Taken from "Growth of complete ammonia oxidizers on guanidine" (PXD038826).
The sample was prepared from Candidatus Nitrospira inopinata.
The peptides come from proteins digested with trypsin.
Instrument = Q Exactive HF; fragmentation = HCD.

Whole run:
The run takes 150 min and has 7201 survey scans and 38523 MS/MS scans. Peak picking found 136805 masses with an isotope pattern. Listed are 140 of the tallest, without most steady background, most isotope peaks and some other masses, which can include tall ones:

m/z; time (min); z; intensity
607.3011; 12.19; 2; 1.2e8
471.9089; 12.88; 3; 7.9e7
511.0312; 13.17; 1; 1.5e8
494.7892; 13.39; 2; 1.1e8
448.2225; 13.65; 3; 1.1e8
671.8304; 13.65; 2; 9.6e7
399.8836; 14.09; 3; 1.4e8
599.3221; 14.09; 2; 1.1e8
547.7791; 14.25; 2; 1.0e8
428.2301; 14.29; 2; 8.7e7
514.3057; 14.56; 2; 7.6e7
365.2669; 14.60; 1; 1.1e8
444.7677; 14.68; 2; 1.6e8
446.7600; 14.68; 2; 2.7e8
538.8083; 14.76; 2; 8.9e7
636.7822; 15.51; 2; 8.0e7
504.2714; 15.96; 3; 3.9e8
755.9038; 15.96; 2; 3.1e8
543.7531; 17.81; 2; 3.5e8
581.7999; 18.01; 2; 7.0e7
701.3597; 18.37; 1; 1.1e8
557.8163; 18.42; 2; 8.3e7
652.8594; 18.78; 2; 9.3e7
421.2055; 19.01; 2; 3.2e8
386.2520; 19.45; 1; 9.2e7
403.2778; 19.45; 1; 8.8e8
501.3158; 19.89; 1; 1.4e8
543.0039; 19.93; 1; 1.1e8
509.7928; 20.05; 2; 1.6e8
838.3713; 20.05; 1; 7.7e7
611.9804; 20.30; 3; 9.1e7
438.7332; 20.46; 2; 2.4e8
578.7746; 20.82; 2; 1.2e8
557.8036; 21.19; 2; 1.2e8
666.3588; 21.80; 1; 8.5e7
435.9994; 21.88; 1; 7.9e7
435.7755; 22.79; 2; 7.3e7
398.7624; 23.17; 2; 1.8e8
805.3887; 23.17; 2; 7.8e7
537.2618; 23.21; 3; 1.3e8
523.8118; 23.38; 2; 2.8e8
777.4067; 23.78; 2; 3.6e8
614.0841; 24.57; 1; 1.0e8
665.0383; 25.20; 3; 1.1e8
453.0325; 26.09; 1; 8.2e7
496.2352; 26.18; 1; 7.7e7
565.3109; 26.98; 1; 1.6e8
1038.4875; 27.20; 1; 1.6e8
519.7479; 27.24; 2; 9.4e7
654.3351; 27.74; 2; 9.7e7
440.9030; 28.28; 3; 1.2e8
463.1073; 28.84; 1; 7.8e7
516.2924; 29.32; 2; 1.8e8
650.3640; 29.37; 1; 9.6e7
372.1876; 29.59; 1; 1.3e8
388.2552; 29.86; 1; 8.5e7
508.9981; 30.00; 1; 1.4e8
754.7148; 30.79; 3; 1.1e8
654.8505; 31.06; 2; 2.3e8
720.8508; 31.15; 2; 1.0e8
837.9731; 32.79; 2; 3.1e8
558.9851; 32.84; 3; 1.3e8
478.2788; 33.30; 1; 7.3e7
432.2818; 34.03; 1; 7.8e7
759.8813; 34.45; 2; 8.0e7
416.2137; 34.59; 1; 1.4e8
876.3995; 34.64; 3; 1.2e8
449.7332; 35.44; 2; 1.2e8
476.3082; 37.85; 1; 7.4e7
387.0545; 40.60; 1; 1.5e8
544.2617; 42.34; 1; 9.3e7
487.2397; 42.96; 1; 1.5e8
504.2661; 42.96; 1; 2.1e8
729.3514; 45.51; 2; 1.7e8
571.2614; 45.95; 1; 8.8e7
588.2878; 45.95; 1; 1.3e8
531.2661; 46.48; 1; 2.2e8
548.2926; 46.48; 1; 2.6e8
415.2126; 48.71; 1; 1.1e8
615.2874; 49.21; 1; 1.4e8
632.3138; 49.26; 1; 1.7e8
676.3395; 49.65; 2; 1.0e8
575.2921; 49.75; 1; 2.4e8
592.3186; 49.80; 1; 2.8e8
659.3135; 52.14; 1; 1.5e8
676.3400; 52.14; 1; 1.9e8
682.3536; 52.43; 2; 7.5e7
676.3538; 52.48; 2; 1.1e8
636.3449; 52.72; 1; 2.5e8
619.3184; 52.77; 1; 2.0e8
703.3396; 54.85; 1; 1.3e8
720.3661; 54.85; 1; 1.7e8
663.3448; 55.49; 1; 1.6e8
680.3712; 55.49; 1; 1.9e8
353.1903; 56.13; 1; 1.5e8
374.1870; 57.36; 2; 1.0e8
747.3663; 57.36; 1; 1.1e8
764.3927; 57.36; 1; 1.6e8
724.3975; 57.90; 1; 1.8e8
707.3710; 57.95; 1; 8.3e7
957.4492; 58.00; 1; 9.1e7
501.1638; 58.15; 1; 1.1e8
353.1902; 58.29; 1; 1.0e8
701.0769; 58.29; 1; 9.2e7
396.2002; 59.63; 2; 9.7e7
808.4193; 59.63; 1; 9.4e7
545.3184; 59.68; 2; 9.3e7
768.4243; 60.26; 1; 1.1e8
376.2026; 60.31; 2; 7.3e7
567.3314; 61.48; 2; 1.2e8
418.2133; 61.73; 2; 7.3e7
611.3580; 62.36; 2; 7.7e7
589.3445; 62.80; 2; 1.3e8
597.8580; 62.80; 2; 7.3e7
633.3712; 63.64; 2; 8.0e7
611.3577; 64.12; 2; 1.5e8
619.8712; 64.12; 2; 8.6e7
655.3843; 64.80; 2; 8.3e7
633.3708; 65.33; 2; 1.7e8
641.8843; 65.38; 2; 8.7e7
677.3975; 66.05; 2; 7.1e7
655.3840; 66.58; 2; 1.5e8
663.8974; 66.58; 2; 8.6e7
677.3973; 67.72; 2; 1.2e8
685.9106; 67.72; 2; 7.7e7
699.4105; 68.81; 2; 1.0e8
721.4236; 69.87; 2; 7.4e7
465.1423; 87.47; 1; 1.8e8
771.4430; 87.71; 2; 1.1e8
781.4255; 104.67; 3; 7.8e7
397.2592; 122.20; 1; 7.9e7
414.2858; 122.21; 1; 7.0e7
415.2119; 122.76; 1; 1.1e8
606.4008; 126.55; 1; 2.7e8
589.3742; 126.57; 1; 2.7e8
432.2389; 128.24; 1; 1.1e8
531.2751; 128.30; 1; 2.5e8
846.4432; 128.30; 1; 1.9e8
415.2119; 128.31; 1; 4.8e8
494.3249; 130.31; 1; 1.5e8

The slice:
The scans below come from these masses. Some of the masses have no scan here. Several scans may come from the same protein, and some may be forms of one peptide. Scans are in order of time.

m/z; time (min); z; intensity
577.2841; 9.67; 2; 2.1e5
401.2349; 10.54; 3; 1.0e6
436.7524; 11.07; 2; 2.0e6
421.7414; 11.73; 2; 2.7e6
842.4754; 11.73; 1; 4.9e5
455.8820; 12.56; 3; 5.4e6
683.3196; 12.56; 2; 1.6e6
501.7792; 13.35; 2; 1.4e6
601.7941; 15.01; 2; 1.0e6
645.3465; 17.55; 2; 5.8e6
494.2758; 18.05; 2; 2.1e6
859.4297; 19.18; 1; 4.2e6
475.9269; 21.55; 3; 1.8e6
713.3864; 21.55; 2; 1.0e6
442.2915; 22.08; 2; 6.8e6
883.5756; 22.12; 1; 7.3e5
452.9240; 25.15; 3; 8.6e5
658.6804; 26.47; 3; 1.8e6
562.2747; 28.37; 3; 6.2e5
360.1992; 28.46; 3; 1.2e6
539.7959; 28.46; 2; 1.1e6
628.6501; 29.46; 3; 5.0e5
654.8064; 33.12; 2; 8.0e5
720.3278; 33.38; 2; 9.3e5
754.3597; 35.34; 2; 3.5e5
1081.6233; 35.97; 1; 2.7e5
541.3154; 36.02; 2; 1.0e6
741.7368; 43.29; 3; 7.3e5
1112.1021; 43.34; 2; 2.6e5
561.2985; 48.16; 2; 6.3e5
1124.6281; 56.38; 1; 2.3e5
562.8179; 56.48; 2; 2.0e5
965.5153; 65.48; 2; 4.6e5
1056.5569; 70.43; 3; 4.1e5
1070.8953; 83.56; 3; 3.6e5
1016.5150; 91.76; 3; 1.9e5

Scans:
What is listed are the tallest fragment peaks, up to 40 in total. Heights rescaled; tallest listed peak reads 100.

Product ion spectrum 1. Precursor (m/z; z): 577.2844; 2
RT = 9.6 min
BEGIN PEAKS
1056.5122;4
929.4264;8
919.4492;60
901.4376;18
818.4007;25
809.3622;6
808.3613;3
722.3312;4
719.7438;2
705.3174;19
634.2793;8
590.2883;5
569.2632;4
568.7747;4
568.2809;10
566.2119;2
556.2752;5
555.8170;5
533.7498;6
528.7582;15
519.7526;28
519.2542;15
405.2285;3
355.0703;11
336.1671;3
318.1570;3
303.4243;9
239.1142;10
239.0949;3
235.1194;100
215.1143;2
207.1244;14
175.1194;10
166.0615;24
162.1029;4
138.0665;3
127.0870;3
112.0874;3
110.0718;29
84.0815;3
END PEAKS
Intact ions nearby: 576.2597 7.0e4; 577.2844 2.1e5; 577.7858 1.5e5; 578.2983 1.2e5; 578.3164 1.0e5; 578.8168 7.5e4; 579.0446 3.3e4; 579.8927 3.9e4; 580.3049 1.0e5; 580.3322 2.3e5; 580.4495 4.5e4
Ion assignments: 175.1194 (y1), 519.2542 (y4), 634.2793 (y5), 705.3174 (y6), 818.4007 (y7), 919.4492 (y8), 1056.5122 (y9), 528.7582 (y9^2+), 235.1194 (b2), 336.1671 (b3), 901.4376 (y8-H2O), 519.7526 (y9-H2O^2+), 207.1244 (a2), 568.2809 (precursor-H2O^2+), 568.7747 (precursor-NH3^2+), 239.1142 (int HT), 110.0718 (imm H), 112.0874 (imm R-NH3)
Peptide matches: {"PHTIADENTR": "secure"}
From: 3-isopropylmalate dehydratase large subunit (leuC, A0A0S4KPT5, Candidatus Nitrospira)

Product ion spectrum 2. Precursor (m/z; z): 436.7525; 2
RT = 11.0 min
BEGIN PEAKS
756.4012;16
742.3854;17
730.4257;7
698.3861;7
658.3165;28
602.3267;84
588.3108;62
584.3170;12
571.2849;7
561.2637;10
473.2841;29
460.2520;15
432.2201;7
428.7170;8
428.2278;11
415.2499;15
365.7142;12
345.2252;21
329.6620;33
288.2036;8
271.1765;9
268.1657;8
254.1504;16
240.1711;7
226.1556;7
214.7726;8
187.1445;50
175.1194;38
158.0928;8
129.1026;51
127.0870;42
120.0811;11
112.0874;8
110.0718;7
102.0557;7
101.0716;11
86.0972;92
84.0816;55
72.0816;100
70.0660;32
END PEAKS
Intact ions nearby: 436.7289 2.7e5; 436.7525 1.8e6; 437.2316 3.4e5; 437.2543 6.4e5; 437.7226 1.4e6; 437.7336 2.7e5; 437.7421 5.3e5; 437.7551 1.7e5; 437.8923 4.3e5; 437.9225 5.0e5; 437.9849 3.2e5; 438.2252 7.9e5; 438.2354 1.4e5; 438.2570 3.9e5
Ion assignments: 175.1194 (y1), 288.2036 (y2), 345.2252 (y3), 698.3861 (b6), 158.0928 (y1-NH3), 271.1765 (y2-NH3), 86.0972 (imm L/I), 102.0557 (imm E), 112.0874 (imm R-NH3)
Peptide matches: {"RELEGLR": "outside chance"}
From: Sulfhydrogenase, subunit alpha (hydA, A0A0S4KQE9, Candidatus Nitrospira), if the peptide is right

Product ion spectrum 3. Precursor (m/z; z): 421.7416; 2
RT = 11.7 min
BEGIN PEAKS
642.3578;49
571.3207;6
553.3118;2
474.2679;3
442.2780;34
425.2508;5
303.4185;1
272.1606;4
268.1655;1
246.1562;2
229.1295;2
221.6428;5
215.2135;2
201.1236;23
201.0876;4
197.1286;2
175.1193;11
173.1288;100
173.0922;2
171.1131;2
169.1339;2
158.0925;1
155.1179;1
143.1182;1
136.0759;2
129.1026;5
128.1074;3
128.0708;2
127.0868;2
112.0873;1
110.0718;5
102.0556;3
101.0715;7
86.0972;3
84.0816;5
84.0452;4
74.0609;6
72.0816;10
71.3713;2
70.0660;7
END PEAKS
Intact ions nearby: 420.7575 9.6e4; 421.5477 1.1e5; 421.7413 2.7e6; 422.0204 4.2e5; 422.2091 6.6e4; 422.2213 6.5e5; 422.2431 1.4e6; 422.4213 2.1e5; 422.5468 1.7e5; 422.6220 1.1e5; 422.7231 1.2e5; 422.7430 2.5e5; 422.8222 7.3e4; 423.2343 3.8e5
Ion assignments: 175.1193 (y1), 246.1562 (y2), 442.2780 (y4), 221.6428 (y4^2+), 571.3207 (y5), 642.3578 (y6), 201.1236 (b2), 272.1606 (b3), 158.0925 (y1-NH3), 229.1295 (y2-NH3), 425.2508 (y4-NH3), 553.3118 (y5-H2O), 74.0609 (a1), 173.1288 (a2), 143.1182 (int VA-CO), 169.1339 (int PV-CO), 171.1131 (int VA), 173.0922 (int AE-CO), 197.1286 (int PV), 201.0876 (int AE), 268.1655 (int PVA), 70.0660 (imm P), 72.0816 (imm V), 84.0452 (imm E-H2O), 102.0556 (imm E), 112.0873 (imm R-NH3)
Peptide matches: {"TVAEPVAR": "secure"}
From: Putative Universal stress protein (NITINOP_2626, A0A0S4KWP8, Candidatus Nitrospira)

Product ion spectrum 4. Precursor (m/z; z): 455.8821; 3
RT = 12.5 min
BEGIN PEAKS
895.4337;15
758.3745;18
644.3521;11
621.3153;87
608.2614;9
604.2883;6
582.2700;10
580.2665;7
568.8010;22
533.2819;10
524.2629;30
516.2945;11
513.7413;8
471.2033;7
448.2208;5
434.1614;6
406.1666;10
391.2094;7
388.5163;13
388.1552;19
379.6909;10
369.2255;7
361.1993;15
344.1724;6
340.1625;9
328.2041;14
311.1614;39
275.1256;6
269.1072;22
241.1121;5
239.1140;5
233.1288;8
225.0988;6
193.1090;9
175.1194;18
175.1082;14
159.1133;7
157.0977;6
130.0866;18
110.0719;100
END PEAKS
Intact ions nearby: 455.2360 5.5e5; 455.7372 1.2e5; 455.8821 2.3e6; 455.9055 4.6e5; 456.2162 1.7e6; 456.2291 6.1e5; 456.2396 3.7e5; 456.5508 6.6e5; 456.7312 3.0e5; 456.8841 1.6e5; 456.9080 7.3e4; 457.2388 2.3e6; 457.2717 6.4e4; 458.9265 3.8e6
Ion assignments: 175.1194 (y1), 361.1993 (y2), 524.2629 (y3), 621.3153 (y4), 311.1614 (y4^2+), 758.3745 (y5), 379.6909 (y5^2+), 895.4337 (y6), 448.2208 (y6^2+), 513.7413 (y7^2+), 582.2700 (y8^2+), 388.5163 (y8^3+), 340.1625 (b3), 471.2033 (b4), 608.2614 (b5), 344.1724 (y2-NH3), 604.2883 (y4-NH3), 175.1082 (a2), 580.2665 (a5), 239.1140 (int TH), 241.1121 (int HM-CO), 269.1072 (int HM), 275.1256 (int HH), 406.1666 (int HMH), 110.0719 (imm H)
Peptide matches: {"TTHMHHPYWR": "secure"}
From: Copper amine oxidase catalytic domain-containing protein (NITINOP_2912, A0A0S4KTX0, Candidatus Nitrospira)

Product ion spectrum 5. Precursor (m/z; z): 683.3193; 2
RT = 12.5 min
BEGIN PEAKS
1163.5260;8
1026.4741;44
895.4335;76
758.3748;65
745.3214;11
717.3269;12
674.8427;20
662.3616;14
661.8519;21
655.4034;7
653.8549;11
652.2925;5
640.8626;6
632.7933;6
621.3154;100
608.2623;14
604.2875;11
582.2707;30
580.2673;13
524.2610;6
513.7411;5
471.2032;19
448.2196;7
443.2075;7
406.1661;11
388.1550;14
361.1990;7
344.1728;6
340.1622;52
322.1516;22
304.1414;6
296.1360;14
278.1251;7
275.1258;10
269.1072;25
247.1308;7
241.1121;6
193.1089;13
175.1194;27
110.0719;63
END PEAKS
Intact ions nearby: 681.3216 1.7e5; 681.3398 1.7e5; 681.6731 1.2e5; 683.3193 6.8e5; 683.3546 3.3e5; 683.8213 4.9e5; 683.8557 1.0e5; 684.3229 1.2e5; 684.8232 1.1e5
Same neutral mass as scan 4, in a different charge state and at about the same time. Recurring here: that scan's y2, y3, y4, y5, y6, y6^2+, y7^2+ and y8^2+.
Ion assignments: 175.1194 (y1), 361.1990 (y2), 524.2610 (y3), 621.3154 (y4), 758.3748 (y5), 895.4335 (y6), 448.2196 (y6^2+), 1026.4741 (y7), 513.7411 (y7^2+), 1163.5260 (y8), 582.2707 (y8^2+), 632.7933 (y9^2+), 340.1622 (b3), 471.2032 (b4), 608.2623 (b5), 745.3214 (b6), 344.1728 (y2-NH3), 604.2875 (y4-NH3), 322.1516 (b3-H2O), 443.2075 (a4), 580.2673 (a5), 717.3269 (a6), 241.1121 (int HM-CO), 247.1308 (int HH-CO), 269.1072 (int HM), 275.1258 (int HH), 406.1661 (int HMH), 110.0719 (imm H)
Peptide matches: {"TTHMHHPYWR": "secure"}
From: Copper amine oxidase catalytic domain-containing protein (NITINOP_2912, A0A0S4KTX0, Candidatus Nitrospira)

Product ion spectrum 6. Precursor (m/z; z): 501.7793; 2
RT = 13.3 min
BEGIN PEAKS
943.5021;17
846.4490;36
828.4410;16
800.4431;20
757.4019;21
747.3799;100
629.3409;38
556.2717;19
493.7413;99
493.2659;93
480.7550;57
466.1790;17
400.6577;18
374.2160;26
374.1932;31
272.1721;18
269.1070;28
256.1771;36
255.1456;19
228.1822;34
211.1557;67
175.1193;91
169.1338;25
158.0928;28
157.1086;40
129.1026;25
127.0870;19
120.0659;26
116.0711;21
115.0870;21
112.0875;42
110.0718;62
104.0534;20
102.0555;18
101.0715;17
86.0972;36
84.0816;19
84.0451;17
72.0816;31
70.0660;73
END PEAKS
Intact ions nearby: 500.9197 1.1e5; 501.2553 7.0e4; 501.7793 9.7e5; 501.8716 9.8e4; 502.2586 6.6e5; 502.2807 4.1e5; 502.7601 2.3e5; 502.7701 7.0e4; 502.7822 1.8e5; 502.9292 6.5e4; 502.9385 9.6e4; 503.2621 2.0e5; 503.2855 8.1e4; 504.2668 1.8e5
Ion assignments: 175.1193 (y1), 374.2160 (y3), 747.3799 (y6), 374.1932 (y6^2+), 846.4490 (y7), 256.1771 (b2), 629.3409 (b5), 757.4019 (b6), 828.4410 (b7), 157.1086 (y1-H2O), 158.0928 (y1-NH3), 228.1822 (a2), 800.4431 (a7), 493.2659 (precursor-NH3^2+), 70.0660 (imm P), 72.0816 (imm V), 84.0451 (imm E-H2O), 101.0715 (imm Q), 102.0555 (imm E), 112.0875 (imm R-NH3)
Peptide matches: {"RVPFEQAR": "secure"}
From: Phosphoglucomutase (pgm, A0A0S4KRX0, Candidatus Nitrospira)

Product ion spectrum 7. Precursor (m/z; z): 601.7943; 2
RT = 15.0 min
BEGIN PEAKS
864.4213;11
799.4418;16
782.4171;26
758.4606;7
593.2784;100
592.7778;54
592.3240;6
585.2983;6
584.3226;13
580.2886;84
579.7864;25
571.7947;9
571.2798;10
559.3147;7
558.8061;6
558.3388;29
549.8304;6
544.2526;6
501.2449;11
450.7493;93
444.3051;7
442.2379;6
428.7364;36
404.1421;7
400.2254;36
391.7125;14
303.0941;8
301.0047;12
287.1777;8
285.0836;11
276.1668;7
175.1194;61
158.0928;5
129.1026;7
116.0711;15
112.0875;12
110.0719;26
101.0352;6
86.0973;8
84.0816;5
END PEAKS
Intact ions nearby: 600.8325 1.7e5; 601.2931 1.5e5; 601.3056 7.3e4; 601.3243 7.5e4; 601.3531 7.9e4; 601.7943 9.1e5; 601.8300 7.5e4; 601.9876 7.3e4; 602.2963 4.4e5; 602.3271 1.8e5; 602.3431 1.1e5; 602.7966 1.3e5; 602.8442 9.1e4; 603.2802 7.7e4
Ion assignments: 175.1194 (y1), 444.3051 (y3), 799.4418 (y6), 400.2254 (y6^2+), 450.7493 (y7^2+), 101.0352 (b1), 303.0941 (b3), 404.1421 (b4), 158.0928 (y1-NH3), 782.4171 (y6-NH3), 391.7125 (y6-NH3^2+), 442.2379 (y7-NH3^2+), 285.0836 (b3-H2O), 593.2784 (precursor-NH3^2+), 86.0973 (imm L/I), 112.0875 (imm R-NH3)
Peptide matches: {"[Carbamyl]-GSDTPEEIRR": "favoured"}
From: Guanylate kinase (gmk, A0A0S4KTH5, Candidatus Nitrospira), if the peptide is right

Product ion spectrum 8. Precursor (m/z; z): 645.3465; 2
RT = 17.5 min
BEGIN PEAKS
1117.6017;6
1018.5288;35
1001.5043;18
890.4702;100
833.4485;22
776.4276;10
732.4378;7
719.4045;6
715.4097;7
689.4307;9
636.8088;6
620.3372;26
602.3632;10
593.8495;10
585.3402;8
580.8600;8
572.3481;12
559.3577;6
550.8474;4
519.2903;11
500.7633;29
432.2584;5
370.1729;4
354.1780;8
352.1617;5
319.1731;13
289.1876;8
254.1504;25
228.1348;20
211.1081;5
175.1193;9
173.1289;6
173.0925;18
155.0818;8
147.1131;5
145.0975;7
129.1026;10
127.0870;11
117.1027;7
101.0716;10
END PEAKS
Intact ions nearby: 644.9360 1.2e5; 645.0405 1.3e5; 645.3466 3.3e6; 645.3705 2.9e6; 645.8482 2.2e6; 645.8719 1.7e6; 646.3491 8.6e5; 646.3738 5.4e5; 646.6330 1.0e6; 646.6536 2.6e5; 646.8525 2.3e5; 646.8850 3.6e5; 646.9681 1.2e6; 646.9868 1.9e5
Ion assignments: 175.1193 (y1), 319.1731 (y3), 432.2584 (y4), 519.2903 (y5), 620.3372 (y6), 719.4045 (y7), 776.4276 (y8), 833.4485 (y9), 890.4702 (y10), 1018.5288 (y11), 1117.6017 (y12), 173.0925 (b2), 1001.5043 (y11-NH3), 500.7633 (y11-H2O^2+), 155.0818 (b2-H2O), 254.1504 (b3-H2O), 145.0975 (a2), 228.1348 (int VQ), 101.0716 (imm Q)
Peptide matches: {"ATVQGGGVTSIGSR": "secure"}
From: Acyl-[acyl-carrier-protein]--UDP-N-acetylglucosamine O-acyltransferase (lpxA, A0A0S4KXR1, Candidatus Nitrospira)

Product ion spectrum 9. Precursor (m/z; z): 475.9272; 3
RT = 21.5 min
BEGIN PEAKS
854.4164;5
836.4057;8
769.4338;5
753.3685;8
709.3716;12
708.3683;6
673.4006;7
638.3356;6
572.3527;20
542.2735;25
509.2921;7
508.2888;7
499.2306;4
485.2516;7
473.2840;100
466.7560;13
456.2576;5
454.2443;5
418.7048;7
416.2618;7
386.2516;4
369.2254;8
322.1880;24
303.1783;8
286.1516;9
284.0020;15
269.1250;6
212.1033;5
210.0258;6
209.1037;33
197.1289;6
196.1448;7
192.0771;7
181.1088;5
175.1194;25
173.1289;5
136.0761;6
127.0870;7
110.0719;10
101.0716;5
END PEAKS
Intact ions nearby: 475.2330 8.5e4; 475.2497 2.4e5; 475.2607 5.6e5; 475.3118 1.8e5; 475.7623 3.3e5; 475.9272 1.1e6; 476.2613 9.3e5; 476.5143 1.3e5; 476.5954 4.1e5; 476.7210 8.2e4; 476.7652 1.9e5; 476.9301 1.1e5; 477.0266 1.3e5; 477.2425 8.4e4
Ion assignments: 175.1194 (y1), 303.1783 (y2), 416.2618 (y3), 473.2840 (y4), 572.3527 (y5), 673.4006 (y6), 209.1037 (b2), 322.1880 (b3), 485.2516 (b4), 542.2735 (b5), 753.3685 (b7), 854.4164 (b8), 286.1516 (y2-NH3), 456.2576 (y4-NH3), 769.4338 (y7-H2O), 836.4057 (b8-H2O), 418.7048 (b8-H2O^2+), 181.1088 (a2), 212.1033 (int PN), 269.1250 (int GPN), 101.0716 (imm Q), 110.0719 (imm H), 136.0761 (imm Y)
Peptide matches: {"AHLYGPNTVGLQR": "secure"}
From: Acyl-[acyl-carrier-protein]--UDP-N-acetylglucosamine O-acyltransferase (lpxA, A0A0S4KXR1, Candidatus Nitrospira)

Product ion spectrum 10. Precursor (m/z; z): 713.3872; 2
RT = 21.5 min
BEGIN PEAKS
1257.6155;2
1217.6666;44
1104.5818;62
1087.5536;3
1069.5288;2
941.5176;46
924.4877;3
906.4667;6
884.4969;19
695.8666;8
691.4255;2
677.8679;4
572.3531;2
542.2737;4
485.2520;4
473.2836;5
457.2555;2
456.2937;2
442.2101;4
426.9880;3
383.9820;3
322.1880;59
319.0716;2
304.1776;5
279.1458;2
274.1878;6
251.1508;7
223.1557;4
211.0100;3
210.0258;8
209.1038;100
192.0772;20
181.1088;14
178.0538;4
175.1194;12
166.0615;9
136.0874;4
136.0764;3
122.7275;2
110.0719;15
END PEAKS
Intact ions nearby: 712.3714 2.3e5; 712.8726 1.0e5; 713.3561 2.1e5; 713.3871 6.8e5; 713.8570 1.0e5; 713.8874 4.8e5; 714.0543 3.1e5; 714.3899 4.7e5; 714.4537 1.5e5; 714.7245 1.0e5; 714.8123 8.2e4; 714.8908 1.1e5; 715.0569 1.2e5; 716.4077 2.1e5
Same neutral mass as scan 9, at another charge and at about the same time. Shared peaks include that scan's b2, b3, b4, b5, y1, y4 and y5.
Ion assignments: 175.1194 (y1), 473.2836 (y4), 572.3531 (y5), 884.4969 (y8), 941.5176 (y9), 1104.5818 (y10), 1217.6666 (y11), 677.8679 (y12^2+), 209.1038 (b2), 322.1880 (b3), 485.2520 (b4), 542.2737 (b5), 924.4877 (y9-NH3), 1087.5536 (y10-NH3), 304.1776 (b3-H2O), 181.1088 (a2), 457.2555 (a4), 223.1557 (int HL-CO), 251.1508 (int HL), 110.0719 (imm H), 136.0764 (imm Y)
Peptide matches: {"AHLYGPNTVGLQR": "secure"}
From: Acyl-[acyl-carrier-protein]--UDP-N-acetylglucosamine O-acyltransferase (lpxA, A0A0S4KXR1, Candidatus Nitrospira)

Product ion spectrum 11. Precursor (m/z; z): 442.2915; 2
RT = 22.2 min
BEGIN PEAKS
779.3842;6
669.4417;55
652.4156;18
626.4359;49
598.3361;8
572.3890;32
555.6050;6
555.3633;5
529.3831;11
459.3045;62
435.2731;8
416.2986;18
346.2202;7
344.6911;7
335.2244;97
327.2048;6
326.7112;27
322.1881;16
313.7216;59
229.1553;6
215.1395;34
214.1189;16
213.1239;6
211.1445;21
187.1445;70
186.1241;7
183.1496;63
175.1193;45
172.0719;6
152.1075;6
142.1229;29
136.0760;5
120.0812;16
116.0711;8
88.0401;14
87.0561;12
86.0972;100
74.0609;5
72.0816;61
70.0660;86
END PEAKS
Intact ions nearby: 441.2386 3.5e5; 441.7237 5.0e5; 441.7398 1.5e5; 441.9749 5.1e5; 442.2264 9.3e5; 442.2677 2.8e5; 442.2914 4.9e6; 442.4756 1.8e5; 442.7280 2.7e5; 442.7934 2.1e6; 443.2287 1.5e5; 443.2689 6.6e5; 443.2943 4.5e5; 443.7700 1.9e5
Ion assignments: 175.1193 (y1), 346.2202 (y2), 459.3045 (y3), 572.3890 (y4), 669.4417 (y5), 335.2244 (y5^2+), 215.1395 (b2), 555.3633 (y4-NH3), 652.4156 (y5-NH3), 326.7112 (y5-NH3^2+), 187.1445 (a2), 183.1496 (int PI-CO), 211.1445 (int PI), 70.0660 (imm P), 74.0609 (imm T), 86.0972 (imm L/I)
Peptide matches: {"ITPILK[Carbamyl]R": "probable"}
From: Putative Universal stress protein (NITINOP_2626, A0A0S4KWP8, Candidatus Nitrospira)

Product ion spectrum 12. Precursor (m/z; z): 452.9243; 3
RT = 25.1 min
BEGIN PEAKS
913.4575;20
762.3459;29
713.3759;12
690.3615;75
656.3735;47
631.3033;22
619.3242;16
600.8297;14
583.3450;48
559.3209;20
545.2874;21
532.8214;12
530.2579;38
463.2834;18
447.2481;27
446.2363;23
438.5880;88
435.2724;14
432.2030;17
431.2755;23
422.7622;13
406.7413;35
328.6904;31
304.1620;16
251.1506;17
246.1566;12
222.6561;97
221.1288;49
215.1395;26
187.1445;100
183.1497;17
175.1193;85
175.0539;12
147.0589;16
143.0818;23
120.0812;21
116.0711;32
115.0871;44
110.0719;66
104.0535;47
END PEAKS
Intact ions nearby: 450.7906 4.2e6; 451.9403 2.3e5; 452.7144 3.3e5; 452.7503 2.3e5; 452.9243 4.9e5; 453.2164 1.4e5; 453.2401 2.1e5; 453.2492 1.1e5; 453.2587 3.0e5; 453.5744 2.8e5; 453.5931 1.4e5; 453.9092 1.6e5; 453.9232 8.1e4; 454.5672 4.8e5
Ion assignments: 175.1193 (y1), 222.6561 (y3^2+), 406.7413 (y7^2+), 463.2834 (y8^2+), 175.0539 (b1), 432.2030 (b3), 545.2874 (b4), 713.3759 (b6), 913.4575 (b8), 532.8214 (y9-NH3^2+), 583.3450 (y10-NH3^2+), 147.0589 (a1), 447.2481 (precursor-NH3^3+), 104.0535 (imm M)
Peptide matches: {"[Carbamyl]-MTRLPAAEIRR": "favoured"}
From: Probable nicotinate-nucleotide pyrophosphorylase [carboxylating] (nadC, A0A0S4KUD9, Candidatus Nitrospira), if the peptide is right

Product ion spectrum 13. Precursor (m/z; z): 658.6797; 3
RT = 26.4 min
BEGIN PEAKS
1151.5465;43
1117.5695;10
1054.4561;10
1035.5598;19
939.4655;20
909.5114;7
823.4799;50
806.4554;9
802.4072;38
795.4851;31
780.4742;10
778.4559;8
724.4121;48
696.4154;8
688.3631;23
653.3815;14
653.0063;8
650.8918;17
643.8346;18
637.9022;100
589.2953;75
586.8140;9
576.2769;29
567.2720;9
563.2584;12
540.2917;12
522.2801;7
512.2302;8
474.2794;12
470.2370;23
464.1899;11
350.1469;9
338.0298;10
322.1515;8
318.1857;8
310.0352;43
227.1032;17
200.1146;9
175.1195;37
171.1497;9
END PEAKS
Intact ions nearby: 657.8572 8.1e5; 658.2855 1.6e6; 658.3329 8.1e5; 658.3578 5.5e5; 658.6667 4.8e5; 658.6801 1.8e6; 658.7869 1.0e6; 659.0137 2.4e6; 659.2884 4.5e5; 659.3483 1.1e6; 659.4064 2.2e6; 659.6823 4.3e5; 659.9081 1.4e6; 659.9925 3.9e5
Ion assignments: 175.1195 (y1), 589.2953 (y5), 688.3631 (y6), 802.4072 (y7), 939.4655 (y8), 470.2370 (y8^2+), 1151.5465 (y10), 576.2769 (y10^2+), 200.1146 (b1), 540.2917 (b5), 724.4121 (b7), 823.4799 (b8), 1035.5598 (b10), 586.8140 (b11^2+), 643.8346 (b12^2+), 567.2720 (y10-H2O^2+), 522.2801 (b5-H2O), 318.1857 (b6-H2O^2+), 806.4554 (b8-NH3), 696.4154 (a7), 795.4851 (a8), 653.0063 (precursor-NH3^3+), 350.1469 (int PDH), 464.1899 (int PDHN), 563.2584 (int PDHNV)
Peptide matches: {"[Carbamyl]-RPAATLAVPDHNVPTTDR": "favoured"}
From: 3-isopropylmalate dehydratase large subunit (leuC, A0A0S4KPT5, Candidatus Nitrospira), if the peptide is right

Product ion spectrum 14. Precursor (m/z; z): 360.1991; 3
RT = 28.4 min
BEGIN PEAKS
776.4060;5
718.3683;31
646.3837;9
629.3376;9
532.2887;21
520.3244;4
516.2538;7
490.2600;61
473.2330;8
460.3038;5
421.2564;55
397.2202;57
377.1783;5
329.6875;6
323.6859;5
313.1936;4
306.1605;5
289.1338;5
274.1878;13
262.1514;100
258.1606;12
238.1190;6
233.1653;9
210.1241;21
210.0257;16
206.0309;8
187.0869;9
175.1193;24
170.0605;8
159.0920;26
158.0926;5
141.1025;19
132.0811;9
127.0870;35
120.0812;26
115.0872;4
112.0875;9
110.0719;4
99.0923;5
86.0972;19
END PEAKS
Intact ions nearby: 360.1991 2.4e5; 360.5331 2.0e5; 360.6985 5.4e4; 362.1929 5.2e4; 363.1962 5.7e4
Ion assignments: 175.1193 (y1), 262.1514 (y2), 377.1783 (y3), 323.6859 (y5^2+), 397.2202 (y6^2+), 490.2600 (y7^2+), 158.0926 (y1-NH3), 516.2538 (y4-NH3), 629.3376 (y5-NH3), 776.4060 (y6-NH3), 258.1606 (a2), 532.2887 (int FIRD), 86.0972 (imm L/I), 112.0875 (imm R-NH3), 120.0812 (imm F), 159.0920 (imm W)
Peptide matches: {"VWFIRDSR": "secure"}
From: Copper amine oxidase catalytic domain-containing protein (NITINOP_2912, A0A0S4KTX0, Candidatus Nitrospira)

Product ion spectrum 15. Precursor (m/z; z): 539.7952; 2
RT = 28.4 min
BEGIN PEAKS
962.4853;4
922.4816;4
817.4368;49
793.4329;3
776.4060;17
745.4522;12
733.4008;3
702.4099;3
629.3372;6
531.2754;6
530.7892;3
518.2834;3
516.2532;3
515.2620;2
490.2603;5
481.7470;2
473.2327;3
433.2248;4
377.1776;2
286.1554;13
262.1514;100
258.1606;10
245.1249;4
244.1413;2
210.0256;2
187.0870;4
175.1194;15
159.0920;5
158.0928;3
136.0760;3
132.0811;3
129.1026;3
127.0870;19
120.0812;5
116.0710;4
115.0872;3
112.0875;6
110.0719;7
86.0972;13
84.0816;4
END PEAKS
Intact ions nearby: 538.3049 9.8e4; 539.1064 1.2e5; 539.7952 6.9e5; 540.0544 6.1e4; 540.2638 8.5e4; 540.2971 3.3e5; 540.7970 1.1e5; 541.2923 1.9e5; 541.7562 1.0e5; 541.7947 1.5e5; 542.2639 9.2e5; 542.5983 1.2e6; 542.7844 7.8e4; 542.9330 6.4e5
The same neutral mass as scan 14, in a different charge state and at about the same time. The peaks in common include scan 14's y1, y2, y3 and y7^2+.
Ion assignments: 175.1194 (y1), 262.1514 (y2), 377.1776 (y3), 793.4329 (y6), 490.2603 (y7^2+), 286.1554 (b2), 433.2248 (b3), 702.4099 (b5), 817.4368 (b6), 158.0928 (y1-NH3), 244.1413 (y2-H2O), 245.1249 (y2-NH3), 516.2532 (y4-NH3), 629.3372 (y5-NH3), 776.4060 (y6-NH3), 962.4853 (y7-NH3), 481.7470 (y7-NH3^2+), 258.1606 (a2), 530.7892 (precursor-H2O^2+), 531.2754 (precursor-NH3^2+), 86.0972 (imm L/I), 112.0875 (imm R-NH3), 120.0812 (imm F), 159.0920 (imm W)
Peptide matches: {"VWFIRDSR": "secure"}
From: Copper amine oxidase catalytic domain-containing protein (NITINOP_2912, A0A0S4KTX0, Candidatus Nitrospira)

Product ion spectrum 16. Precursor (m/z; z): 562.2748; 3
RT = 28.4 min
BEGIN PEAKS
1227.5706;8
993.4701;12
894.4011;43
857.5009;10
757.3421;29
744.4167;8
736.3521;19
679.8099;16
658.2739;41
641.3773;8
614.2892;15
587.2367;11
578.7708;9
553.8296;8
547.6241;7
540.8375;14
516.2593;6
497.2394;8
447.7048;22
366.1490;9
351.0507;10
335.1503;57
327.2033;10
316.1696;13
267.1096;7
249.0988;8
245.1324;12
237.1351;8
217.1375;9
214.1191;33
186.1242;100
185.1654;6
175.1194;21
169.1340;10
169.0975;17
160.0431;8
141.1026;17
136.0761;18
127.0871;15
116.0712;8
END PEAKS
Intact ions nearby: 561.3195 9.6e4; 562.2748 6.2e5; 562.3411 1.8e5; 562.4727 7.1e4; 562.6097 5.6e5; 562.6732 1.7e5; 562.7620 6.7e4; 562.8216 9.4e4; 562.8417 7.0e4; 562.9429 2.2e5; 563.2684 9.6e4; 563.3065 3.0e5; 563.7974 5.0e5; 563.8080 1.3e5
Ion assignments: 175.1194 (y1), 335.1503 (y2), 587.2367 (y4), 658.2739 (y5), 757.3421 (y6), 894.4011 (y7), 447.7048 (y7^2+), 993.4701 (y8), 497.2394 (y8^2+), 578.7708 (y9^2+), 1227.5706 (y10), 614.2892 (y10^2+), 679.8099 (y11^2+), 736.3521 (y12^2+), 214.1191 (b2), 327.2033 (b3), 186.1242 (a2), 217.1375 (int LM-CO), 237.1351 (int VH), 245.1324 (int LM), 316.1696 (int LMA), 366.1490 (int MAY), 136.0761 (imm Y)
Peptide matches: {"NVLMAYVHVAHDC[Carbamidomethyl]R": "secure"}
From: Acyl-[acyl-carrier-protein]--UDP-N-acetylglucosamine O-acyltransferase (lpxA, A0A0S4KXR1, Candidatus Nitrospira)

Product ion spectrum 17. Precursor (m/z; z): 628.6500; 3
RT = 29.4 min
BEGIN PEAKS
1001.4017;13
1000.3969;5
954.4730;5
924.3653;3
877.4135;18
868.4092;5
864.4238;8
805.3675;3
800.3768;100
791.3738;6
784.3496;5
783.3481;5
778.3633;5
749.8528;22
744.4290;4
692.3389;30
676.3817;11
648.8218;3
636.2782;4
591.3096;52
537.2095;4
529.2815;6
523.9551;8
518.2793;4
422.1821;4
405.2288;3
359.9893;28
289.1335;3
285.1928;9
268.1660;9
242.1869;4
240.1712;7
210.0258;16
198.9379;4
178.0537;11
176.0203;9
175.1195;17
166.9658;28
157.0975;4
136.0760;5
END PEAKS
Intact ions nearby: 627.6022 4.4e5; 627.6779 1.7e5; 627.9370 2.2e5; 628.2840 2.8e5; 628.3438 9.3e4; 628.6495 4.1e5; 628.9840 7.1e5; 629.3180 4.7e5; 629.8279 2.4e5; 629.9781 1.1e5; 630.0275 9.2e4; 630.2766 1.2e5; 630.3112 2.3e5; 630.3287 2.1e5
Ion assignments: 175.1195 (y1), 405.2288 (y3), 676.3817 (y6), 954.4730 (y8), 591.3096 (y10^2+), 648.8218 (y11^2+), 692.3389 (y12^2+), 749.8528 (y13^2+), 800.3768 (y14^2+), 864.4238 (y15^2+), 157.0975 (b1), 285.1928 (b2), 289.1335 (y2-NH3), 791.3738 (y14-H2O^2+), 268.1660 (b2-NH3), 136.0760 (imm Y)
Peptide matches: {"[Carbamyl]-LKTDSDARYDATVVMR": "favoured", "LK[Carbamyl]TDSDARYDATVVMR": "outside chance"}
From: 3-isopropylmalate dehydratase large subunit (leuC, A0A0S4KPT5, Candidatus Nitrospira)

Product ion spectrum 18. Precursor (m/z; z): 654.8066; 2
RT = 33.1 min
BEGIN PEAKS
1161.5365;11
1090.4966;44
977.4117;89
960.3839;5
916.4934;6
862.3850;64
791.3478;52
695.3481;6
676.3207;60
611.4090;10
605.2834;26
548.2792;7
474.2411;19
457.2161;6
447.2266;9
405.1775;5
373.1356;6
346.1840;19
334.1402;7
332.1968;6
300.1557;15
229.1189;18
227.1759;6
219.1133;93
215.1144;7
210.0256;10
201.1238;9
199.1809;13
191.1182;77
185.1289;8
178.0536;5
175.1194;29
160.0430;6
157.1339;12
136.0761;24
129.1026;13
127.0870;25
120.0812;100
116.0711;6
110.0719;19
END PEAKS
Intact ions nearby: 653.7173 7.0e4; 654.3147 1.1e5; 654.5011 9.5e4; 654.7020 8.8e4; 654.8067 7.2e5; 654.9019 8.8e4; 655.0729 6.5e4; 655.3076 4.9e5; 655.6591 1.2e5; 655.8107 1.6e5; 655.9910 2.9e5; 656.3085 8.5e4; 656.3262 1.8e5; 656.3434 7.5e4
Ion assignments: 175.1194 (y1), 346.1840 (y3), 474.2411 (y4), 605.2834 (y5), 676.3207 (y6), 791.3478 (y7), 862.3850 (y8), 977.4117 (y9), 1090.4966 (y10), 1161.5365 (y11), 219.1133 (b2), 332.1968 (b3), 447.2266 (b4), 457.2161 (y4-NH3), 960.3839 (y9-NH3), 191.1182 (a2), 157.1339 (int AL-CO), 185.1289 (int AL), 201.1238 (int LD-CO), 229.1189 (int LD), 300.1557 (int ALD), 373.1356 (int DADA), 120.0812 (imm F)
Peptide matches: {"FALDADAMQGNR": "secure"}
From: Guanylate kinase (gmk, A0A0S4KTH5, Candidatus Nitrospira)

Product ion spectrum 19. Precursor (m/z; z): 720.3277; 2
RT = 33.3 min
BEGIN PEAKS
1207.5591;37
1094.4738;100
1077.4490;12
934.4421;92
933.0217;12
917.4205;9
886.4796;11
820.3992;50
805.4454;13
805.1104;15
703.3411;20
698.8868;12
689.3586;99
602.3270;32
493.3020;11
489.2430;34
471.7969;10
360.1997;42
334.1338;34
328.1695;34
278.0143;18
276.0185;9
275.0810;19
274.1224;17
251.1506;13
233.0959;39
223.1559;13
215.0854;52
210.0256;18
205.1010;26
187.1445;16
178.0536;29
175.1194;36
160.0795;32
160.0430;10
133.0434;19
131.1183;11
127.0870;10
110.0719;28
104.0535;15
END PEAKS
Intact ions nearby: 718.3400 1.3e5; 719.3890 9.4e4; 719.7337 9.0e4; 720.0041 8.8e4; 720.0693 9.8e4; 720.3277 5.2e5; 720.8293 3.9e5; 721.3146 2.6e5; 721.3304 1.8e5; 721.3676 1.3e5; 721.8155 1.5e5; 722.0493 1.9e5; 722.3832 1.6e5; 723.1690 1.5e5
Ion assignments: 175.1194 (y1), 360.1997 (y4), 489.2430 (y5), 602.3270 (y6), 689.3586 (y7), 820.3992 (y8), 934.4421 (y9), 1094.4738 (y10), 1207.5591 (y11), 233.0959 (b2), 917.4205 (y9-NH3), 1077.4490 (y10-NH3), 215.0854 (b2-H2O), 328.1695 (b3-H2O), 205.1010 (a2), 274.1224 (int LC[Carbamidomethyl]), 275.0810 (int C[Carbamidomethyl]N), 104.0535 (imm M), 133.0434 (imm C(cam))
Peptide matches: {"MTLC[Carbamidomethyl]NMSIEGGAR": "secure"}
From: 3-isopropylmalate dehydratase large subunit (leuC, A0A0S4KPT5, Candidatus Nitrospira)

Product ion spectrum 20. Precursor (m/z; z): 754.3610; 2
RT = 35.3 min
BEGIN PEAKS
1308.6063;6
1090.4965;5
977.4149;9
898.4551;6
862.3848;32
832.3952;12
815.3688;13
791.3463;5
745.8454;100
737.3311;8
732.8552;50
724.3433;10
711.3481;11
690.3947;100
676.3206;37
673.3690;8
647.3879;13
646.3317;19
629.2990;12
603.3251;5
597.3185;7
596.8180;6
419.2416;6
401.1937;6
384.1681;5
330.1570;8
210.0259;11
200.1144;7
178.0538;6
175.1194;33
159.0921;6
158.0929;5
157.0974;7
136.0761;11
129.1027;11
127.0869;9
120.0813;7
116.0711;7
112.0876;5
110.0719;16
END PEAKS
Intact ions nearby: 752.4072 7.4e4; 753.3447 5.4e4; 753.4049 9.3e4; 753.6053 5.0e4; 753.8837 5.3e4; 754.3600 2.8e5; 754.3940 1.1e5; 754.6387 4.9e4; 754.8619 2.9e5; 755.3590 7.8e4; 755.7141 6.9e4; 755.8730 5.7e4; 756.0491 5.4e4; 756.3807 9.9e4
Relative to scan 18, this peptide measures about 199.11 Da heavier. The peaks in common include that scan's y1, y6, y7, y8, y9 and y10. Shifted by that mass: that scan's b4 to 646.3317 (b5 here).
Ion assignments: 175.1194 (y1), 676.3206 (y6), 791.3463 (y7), 862.3848 (y8), 977.4149 (y9), 1090.4965 (y10), 1308.6063 (y12), 200.1144 (b1), 646.3317 (b5), 832.3952 (b7), 158.0929 (y1-NH3), 330.1570 (b2-NH3), 401.1937 (b3-NH3), 629.2990 (b5-NH3), 815.3688 (b7-NH3), 745.8454 (precursor-NH3^2+), 112.0876 (imm R-NH3), 120.0813 (imm F)
Peptide matches: {"[Carbamyl]-RFALDADAMQGNR": "probable"}
From: Guanylate kinase (gmk, A0A0S4KTH5, Candidatus Nitrospira)

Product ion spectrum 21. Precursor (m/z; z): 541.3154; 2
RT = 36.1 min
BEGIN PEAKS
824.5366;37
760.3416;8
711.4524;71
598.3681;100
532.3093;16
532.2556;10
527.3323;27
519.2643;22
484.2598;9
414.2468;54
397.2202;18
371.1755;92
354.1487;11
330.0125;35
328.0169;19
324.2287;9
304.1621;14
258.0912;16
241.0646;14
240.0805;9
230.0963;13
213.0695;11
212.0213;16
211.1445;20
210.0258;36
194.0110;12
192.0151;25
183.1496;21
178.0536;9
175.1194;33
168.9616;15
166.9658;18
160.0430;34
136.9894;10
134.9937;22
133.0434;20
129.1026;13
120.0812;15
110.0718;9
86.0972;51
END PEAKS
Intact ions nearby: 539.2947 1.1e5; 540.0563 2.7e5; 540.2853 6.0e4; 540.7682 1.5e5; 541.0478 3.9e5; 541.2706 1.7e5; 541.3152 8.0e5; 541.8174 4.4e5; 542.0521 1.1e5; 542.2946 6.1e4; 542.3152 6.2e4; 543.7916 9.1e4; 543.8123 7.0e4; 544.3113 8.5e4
Ion assignments: 175.1194 (y1), 414.2468 (y4), 527.3323 (y5), 598.3681 (y6), 711.4524 (y7), 824.5366 (y8), 258.0912 (b2), 371.1755 (b3), 484.2598 (b4), 397.2202 (y4-NH3), 240.0805 (b2-H2O), 133.0434 (a1), 230.0963 (a2), 532.3093 (precursor-H2O^2+), 183.1496 (int PL-CO), 211.1445 (int PL), 324.2287 (int PLL), 86.0972 (imm L/I)
Peptide matches: {"C[Carbamidomethyl]PLLAIPAAR": "secure"}
From: Putative Universal stress protein (NITINOP_2626, A0A0S4KWP8, Candidatus Nitrospira)

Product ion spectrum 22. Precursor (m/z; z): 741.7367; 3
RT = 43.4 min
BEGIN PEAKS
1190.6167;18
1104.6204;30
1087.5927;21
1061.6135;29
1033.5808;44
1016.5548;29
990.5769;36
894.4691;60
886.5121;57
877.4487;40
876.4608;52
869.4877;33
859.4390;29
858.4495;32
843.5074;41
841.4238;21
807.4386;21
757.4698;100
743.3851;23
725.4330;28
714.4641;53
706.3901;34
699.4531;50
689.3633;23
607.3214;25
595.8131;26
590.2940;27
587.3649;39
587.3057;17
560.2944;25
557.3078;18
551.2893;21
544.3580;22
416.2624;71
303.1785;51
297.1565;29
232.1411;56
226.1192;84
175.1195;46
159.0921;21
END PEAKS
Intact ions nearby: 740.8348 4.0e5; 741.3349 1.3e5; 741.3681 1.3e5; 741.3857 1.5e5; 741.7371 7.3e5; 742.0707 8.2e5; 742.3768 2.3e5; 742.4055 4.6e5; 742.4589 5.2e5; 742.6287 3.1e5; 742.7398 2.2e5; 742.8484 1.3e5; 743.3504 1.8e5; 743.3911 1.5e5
Ion assignments: 175.1195 (y1), 232.1411 (y2), 303.1785 (y3), 416.2624 (y4), 587.3649 (y5), 757.4698 (y7), 886.5121 (y8), 1033.5808 (y9), 1104.6204 (y10), 607.3214 (b5), 706.3901 (b6), 807.4386 (b7), 894.4691 (b8), 560.2944 (b10^2+), 1190.6167 (b11), 595.8131 (b11^2+), 869.4877 (y8-NH3), 1016.5548 (y9-NH3), 1087.5927 (y10-NH3), 590.2940 (b5-NH3), 689.3633 (b6-NH3), 876.4608 (b8-H2O), 877.4487 (b8-NH3), 551.2893 (b10-H2O^2+), 587.3057 (b11-NH3^2+), 226.1192 (int PQ), 297.1565 (int PQA)
Peptide matches: {"QLVHEVTSPQAFEGLK[Carbamyl]LAGR": "probable"}
From: 3-isopropylmalate dehydratase large subunit (leuC, A0A0S4KPT5, Candidatus Nitrospira)

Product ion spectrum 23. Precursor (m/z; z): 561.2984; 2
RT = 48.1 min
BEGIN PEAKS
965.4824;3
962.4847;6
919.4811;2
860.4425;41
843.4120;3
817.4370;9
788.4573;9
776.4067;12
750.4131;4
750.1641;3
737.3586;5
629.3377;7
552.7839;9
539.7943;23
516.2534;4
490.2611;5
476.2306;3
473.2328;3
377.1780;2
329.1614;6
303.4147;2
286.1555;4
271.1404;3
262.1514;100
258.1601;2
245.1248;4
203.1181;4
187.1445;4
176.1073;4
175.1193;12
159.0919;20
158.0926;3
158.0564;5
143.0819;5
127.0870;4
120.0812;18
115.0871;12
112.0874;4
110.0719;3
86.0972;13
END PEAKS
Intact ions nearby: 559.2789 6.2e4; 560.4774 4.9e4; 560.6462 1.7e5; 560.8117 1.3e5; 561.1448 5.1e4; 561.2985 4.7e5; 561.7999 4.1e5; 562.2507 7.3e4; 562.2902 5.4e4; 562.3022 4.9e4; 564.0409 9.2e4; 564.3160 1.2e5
Relative to scan 15, the neutral mass is about 43.01 Da heavier. Recurring here: that scan's y1, y2, y3 and y7^2+. Moved by the same mass: scan 15's b2 to 329.1614, b3 to 476.2306, b6 to 860.4425.
Ion assignments: 175.1193 (y1), 262.1514 (y2), 377.1780 (y3), 490.2611 (y7^2+), 143.0819 (b1), 329.1614 (b2), 476.2306 (b3), 860.4425 (b6), 158.0926 (y1-NH3), 245.1248 (y2-NH3), 516.2534 (y4-NH3), 629.3377 (y5-NH3), 776.4067 (y6-NH3), 962.4847 (y7-NH3), 843.4120 (b6-NH3), 115.0871 (a1), 552.7839 (precursor-NH3^2+), 86.0972 (imm L/I), 112.0874 (imm R-NH3), 120.0812 (imm F), 159.0919 (imm W)
Peptide matches: {"[Carbamyl]-VWFIRDSR": "probable"}
From: Copper amine oxidase catalytic domain-containing protein (NITINOP_2912, A0A0S4KTX0, Candidatus Nitrospira)

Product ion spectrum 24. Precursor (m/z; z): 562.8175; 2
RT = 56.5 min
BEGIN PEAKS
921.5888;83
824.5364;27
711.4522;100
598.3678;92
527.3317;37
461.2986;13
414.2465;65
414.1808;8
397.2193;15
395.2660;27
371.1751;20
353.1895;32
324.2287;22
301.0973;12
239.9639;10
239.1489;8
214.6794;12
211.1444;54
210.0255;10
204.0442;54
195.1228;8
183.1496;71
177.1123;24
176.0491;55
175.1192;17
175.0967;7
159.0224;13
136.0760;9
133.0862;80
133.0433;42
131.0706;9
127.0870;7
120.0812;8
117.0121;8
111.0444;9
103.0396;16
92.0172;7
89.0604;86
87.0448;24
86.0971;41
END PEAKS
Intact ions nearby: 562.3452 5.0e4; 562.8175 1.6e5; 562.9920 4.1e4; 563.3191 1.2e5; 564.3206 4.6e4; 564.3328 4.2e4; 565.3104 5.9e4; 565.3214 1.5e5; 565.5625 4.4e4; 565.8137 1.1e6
Against scan 21, the neutral mass is about 43.00 Da heavier. The peaks in common include that scan's y1, y4, y5, y6, y7 and y8. Moved by the same mass: that scan's b2 to 301.0973, b3 to 414.1808.
Ion assignments: 175.1192 (y1), 414.2465 (y4), 527.3317 (y5), 598.3678 (y6), 711.4522 (y7), 824.5364 (y8), 921.5888 (y9), 461.2986 (y9^2+), 204.0442 (b1), 301.0973 (b2), 414.1808 (b3), 397.2193 (y4-NH3), 176.0491 (a1), 183.1496 (int PL-CO), 211.1444 (int PL), 324.2287 (int PLL), 395.2660 (int PLLA), 86.0971 (imm L/I), 133.0433 (imm C(cam))
Peptide matches: {"[Carbamyl]-C[Carbamidomethyl]PLLAIPAAR": "probable"}
From: Putative Universal stress protein (NITINOP_2626, A0A0S4KWP8, Candidatus Nitrospira)

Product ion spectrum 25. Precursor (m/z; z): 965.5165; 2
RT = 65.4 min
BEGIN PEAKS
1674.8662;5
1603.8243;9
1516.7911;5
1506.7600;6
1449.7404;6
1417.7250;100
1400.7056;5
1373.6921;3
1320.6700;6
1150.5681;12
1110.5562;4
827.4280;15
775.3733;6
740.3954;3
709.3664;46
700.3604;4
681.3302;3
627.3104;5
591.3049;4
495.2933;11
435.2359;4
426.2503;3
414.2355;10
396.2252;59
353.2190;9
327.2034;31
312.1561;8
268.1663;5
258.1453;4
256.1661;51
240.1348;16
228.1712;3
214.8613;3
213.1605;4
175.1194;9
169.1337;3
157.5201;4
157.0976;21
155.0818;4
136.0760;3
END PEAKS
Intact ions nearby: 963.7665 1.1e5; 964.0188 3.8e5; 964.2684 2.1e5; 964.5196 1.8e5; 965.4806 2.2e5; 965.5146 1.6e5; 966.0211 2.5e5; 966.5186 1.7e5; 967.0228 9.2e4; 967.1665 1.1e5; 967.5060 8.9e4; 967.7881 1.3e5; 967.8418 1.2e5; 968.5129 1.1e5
Ion assignments: 175.1194 (y1), 627.3104 (y5), 740.3954 (y6), 827.4280 (y7), 1150.5681 (y9), 1320.6700 (y11), 1417.7250 (y12), 709.3664 (y12^2+), 1516.7911 (y13), 1603.8243 (y14), 1674.8662 (y15), 157.0976 (b1), 256.1661 (b2), 327.2034 (b3), 414.2355 (b4), 1400.7056 (y12-NH3), 700.3604 (y12-H2O^2+), 396.2252 (b4-H2O), 495.2933 (b5-H2O), 228.1712 (a2), 155.0818 (int PG), 240.1348 (int VAS-H2O), 258.1453 (int VAS), 268.1663 (int PGL), 591.3049 (int PGLWH), 136.0760 (imm Y)
Peptide matches: {"[Carbamyl]-LVASVPGLWHSISYTTR": "probable"}
From: Guanylate kinase (gmk, A0A0S4KTH5, Candidatus Nitrospira)

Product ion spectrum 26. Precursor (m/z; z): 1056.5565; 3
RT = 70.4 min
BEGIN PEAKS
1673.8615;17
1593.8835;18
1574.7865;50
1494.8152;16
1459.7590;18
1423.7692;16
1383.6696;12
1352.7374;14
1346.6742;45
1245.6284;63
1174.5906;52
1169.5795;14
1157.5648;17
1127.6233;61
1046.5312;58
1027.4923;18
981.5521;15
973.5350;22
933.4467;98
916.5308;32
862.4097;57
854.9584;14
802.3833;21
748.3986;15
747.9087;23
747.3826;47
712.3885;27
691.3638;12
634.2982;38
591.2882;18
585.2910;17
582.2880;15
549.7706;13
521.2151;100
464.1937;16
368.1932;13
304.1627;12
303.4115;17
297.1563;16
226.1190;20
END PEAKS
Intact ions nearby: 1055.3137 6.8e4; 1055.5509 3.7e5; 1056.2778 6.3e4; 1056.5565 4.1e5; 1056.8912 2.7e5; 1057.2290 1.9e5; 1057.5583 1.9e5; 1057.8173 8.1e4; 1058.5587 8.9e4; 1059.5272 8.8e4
Ion assignments: 304.1627 (y2), 464.1937 (y3), 521.2151 (y4), 634.2982 (y5), 747.3826 (y6), 862.4097 (y7), 933.4467 (y8), 1046.5312 (y9), 1174.5906 (y10), 1245.6284 (y11), 1346.6742 (y12), 1459.7590 (y13), 1574.7865 (y14), 1673.8615 (y15), 916.5308 (b8), 1127.6233 (b10), 1352.7374 (b12), 1423.7692 (b13), 712.3885 (b13^2+), 1494.8152 (b14), 747.9087 (b14^2+), 1593.8835 (b15), 854.9584 (b16^2+), 1157.5648 (y10-NH3), 226.1190 (int QP), 297.1563 (int PQA), 368.1932 (int PQAA), 582.2880 (int PQAAVD), 591.2882 (int PVHEQ)
Peptide matches: {"VLIPVHEQPNPQAAVDLTAQLADLLGC[Carbamidomethyl]ER": "secure"}
From: Putative Universal stress protein (NITINOP_2626, A0A0S4KWP8, Candidatus Nitrospira)

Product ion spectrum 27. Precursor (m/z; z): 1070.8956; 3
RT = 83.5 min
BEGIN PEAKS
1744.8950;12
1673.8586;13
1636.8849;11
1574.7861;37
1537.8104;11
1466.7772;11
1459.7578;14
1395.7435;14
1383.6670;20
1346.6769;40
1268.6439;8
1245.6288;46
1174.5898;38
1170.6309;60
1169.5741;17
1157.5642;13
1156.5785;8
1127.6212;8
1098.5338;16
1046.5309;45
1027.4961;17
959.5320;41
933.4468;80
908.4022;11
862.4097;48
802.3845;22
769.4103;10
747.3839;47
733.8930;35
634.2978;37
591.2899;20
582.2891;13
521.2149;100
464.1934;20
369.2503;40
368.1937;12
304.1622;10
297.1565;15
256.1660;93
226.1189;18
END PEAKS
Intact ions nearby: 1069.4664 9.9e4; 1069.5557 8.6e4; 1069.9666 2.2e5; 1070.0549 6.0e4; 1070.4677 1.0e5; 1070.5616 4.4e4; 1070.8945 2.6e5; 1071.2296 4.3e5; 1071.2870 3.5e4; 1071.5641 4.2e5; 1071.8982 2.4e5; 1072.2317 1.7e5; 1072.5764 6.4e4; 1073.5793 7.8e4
Compared with scan 26, this peptide measures about 43.02 Da heavier. The peaks in common include scan 26's y8, y9, y10, y11, y12, y13, y14 and y15. Shifted by that mass, divided by the ion's charge: that scan's b8 to 959.5320, b10 to 1170.6309, b12 to 1395.7435, b13 to 1466.7772, b13^2+ to 733.8930.
Ion assignments: 304.1622 (y2), 464.1934 (y3), 521.2149 (y4), 634.2978 (y5), 747.3839 (y6), 862.4097 (y7), 933.4468 (y8), 1046.5309 (y9), 1174.5898 (y10), 1245.6288 (y11), 1346.6769 (y12), 1459.7578 (y13), 1574.7861 (y14), 1673.8586 (y15), 1744.8950 (y16), 256.1660 (b2), 369.2503 (b3), 959.5320 (b8), 1170.6309 (b10), 1395.7435 (b12), 1466.7772 (b13), 733.8930 (b13^2+), 1537.8104 (b14), 769.4103 (b14^2+), 1636.8849 (b15), 1156.5785 (y10-H2O), 1157.5642 (y10-NH3), 226.1189 (int QP), 297.1565 (int PQA), 368.1937 (int PQAA), 582.2891 (int PQAAVD), 591.2899 (int PVHEQ)
Peptide matches: {"[Carbamyl]-VLIPVHEQPNPQAAVDLTAQLADLLGC[Carbamidomethyl]ER": "favoured"}
From: Putative Universal stress protein (NITINOP_2626, A0A0S4KWP8, Candidatus Nitrospira), if the peptide is right

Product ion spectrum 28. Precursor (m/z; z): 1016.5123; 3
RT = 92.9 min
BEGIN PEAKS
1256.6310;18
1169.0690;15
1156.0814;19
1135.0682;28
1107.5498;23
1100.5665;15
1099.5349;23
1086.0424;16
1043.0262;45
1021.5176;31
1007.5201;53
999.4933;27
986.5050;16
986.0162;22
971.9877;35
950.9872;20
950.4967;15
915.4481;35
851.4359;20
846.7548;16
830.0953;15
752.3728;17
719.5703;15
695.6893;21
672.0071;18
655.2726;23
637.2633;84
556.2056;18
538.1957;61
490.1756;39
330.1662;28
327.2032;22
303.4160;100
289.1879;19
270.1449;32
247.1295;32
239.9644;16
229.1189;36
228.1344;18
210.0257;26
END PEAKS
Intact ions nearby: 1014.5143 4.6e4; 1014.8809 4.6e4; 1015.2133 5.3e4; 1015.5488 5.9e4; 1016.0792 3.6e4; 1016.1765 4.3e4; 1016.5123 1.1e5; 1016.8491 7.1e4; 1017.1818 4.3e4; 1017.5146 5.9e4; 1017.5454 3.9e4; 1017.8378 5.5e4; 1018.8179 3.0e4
Ion assignments: none made
Peptide matches: no confident match

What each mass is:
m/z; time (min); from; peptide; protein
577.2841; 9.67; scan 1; PHTIADENTR; leuC
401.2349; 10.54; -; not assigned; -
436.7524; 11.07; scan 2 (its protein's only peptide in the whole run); RELEGLR (only a guess); hydA, if the peptide is right (rests on one peptide)
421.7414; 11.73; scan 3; TVAEPVAR; Putative Universal stress protein (A0A0S4KWP8)
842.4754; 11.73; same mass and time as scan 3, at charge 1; TVAEPVAR; Putative Universal stress protein (A0A0S4KWP8)
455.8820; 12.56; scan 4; TTHMHHPYWR; Copper amine oxidase catalytic domain-containing protein (A0A0S4KTX0)
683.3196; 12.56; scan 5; TTHMHHPYWR; Copper amine oxidase catalytic domain-containing protein (A0A0S4KTX0)
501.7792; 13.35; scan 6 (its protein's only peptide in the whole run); RVPFEQAR; pgm (rests on one peptide)
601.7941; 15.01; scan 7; [Carbamyl]-GSDTPEEIRR (uncertain); gmk, if the peptide is right
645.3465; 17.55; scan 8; ATVQGGGVTSIGSR; lpxA
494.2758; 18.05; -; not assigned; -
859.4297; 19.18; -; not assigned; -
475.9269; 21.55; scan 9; AHLYGPNTVGLQR; lpxA
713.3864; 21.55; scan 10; AHLYGPNTVGLQR; lpxA
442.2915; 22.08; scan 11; ITPILK[Carbamyl]R; Putative Universal stress protein (A0A0S4KWP8)
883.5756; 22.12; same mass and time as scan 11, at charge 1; ITPILK[Carbamyl]R; Putative Universal stress protein (A0A0S4KWP8)
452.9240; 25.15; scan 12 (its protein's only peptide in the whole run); [Carbamyl]-MTRLPAAEIRR (uncertain); nadC, if the peptide is right (rests on one peptide)
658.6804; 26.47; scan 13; [Carbamyl]-RPAATLAVPDHNVPTTDR (uncertain); leuC, if the peptide is right
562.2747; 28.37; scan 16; NVLMAYVHVAHDC[Carbamidomethyl]R; lpxA
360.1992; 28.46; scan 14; VWFIRDSR; Copper amine oxidase catalytic domain-containing protein (A0A0S4KTX0)
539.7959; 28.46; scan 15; VWFIRDSR; Copper amine oxidase catalytic domain-containing protein (A0A0S4KTX0)
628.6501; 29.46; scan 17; [Carbamyl]-LKTDSDARYDATVVMR (site uncertain); leuC
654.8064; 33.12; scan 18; FALDADAMQGNR; gmk
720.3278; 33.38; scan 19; MTLC[Carbamidomethyl]NMSIEGGAR; leuC
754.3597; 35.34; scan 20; [Carbamyl]-RFALDADAMQGNR; gmk
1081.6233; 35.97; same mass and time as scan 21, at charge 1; C[Carbamidomethyl]PLLAIPAAR; Putative Universal stress protein (A0A0S4KWP8)
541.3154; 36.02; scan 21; C[Carbamidomethyl]PLLAIPAAR; Putative Universal stress protein (A0A0S4KWP8)
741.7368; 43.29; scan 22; QLVHEVTSPQAFEGLK[Carbamyl]LAGR; leuC
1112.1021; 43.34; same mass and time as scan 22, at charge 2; QLVHEVTSPQAFEGLK[Carbamyl]LAGR; leuC
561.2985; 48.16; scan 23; [Carbamyl]-VWFIRDSR; Copper amine oxidase catalytic domain-containing protein (A0A0S4KTX0)
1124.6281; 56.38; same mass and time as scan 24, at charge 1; [Carbamyl]-C[Carbamidomethyl]PLLAIPAAR; Putative Universal stress protein (A0A0S4KWP8)
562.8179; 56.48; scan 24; [Carbamyl]-C[Carbamidomethyl]PLLAIPAAR; Putative Universal stress protein (A0A0S4KWP8)
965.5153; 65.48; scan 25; [Carbamyl]-LVASVPGLWHSISYTTR; gmk
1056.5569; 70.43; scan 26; VLIPVHEQPNPQAAVDLTAQLADLLGC[Carbamidomethyl]ER; Putative Universal stress protein (A0A0S4KWP8)
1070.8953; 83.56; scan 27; [Carbamyl]-VLIPVHEQPNPQAAVDLTAQLADLLGC[Carbamidomethyl]ER (uncertain); Putative Universal stress protein (A0A0S4KWP8), if the peptide is right
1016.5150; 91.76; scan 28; not assigned; -

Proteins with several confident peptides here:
- Scans 1, 17, 19 and 22: 4 peptides of 3-isopropylmalate dehydratase large subunit (leuC, A0A0S4KPT5, Candidatus Nitrospira). These scans cover residues 31-50, 218-230, 266-281 and 308-317 of its 467 residues. Scan 13 may belong here too.
- Scans 3, 11, 21, 24 and 26: 4 peptides of Putative Universal stress protein (NITINOP_2626, A0A0S4KWP8, Candidatus Nitrospira). These scans cover residues 65-71, 134-141, 170-198 and 278-287 of its 287 residues. Scan 27 may belong here too.
- Scans 4, 5, 14, 15 and 23: 2 peptides of Copper amine oxidase catalytic domain-containing protein (NITINOP_2912, A0A0S4KTX0, Candidatus Nitrospira). These scans cover residues 166-175 and 222-229 of its 324 residues.
- Scans 8, 9, 10 and 16: 3 peptides of Acyl-[acyl-carrier-protein]--UDP-N-acetylglucosamine O-acyltransferase (lpxA, A0A0S4KXR1, Candidatus Nitrospira). These scans cover residues 96-123 and 188-200 of its 272 residues.
- Scans 18, 20 and 25: 3 peptides of Guanylate kinase (gmk, A0A0S4KTH5, Candidatus Nitrospira). These scans cover residues 45-61 and 220-232 of its 238 residues. Scan 7 may belong here too.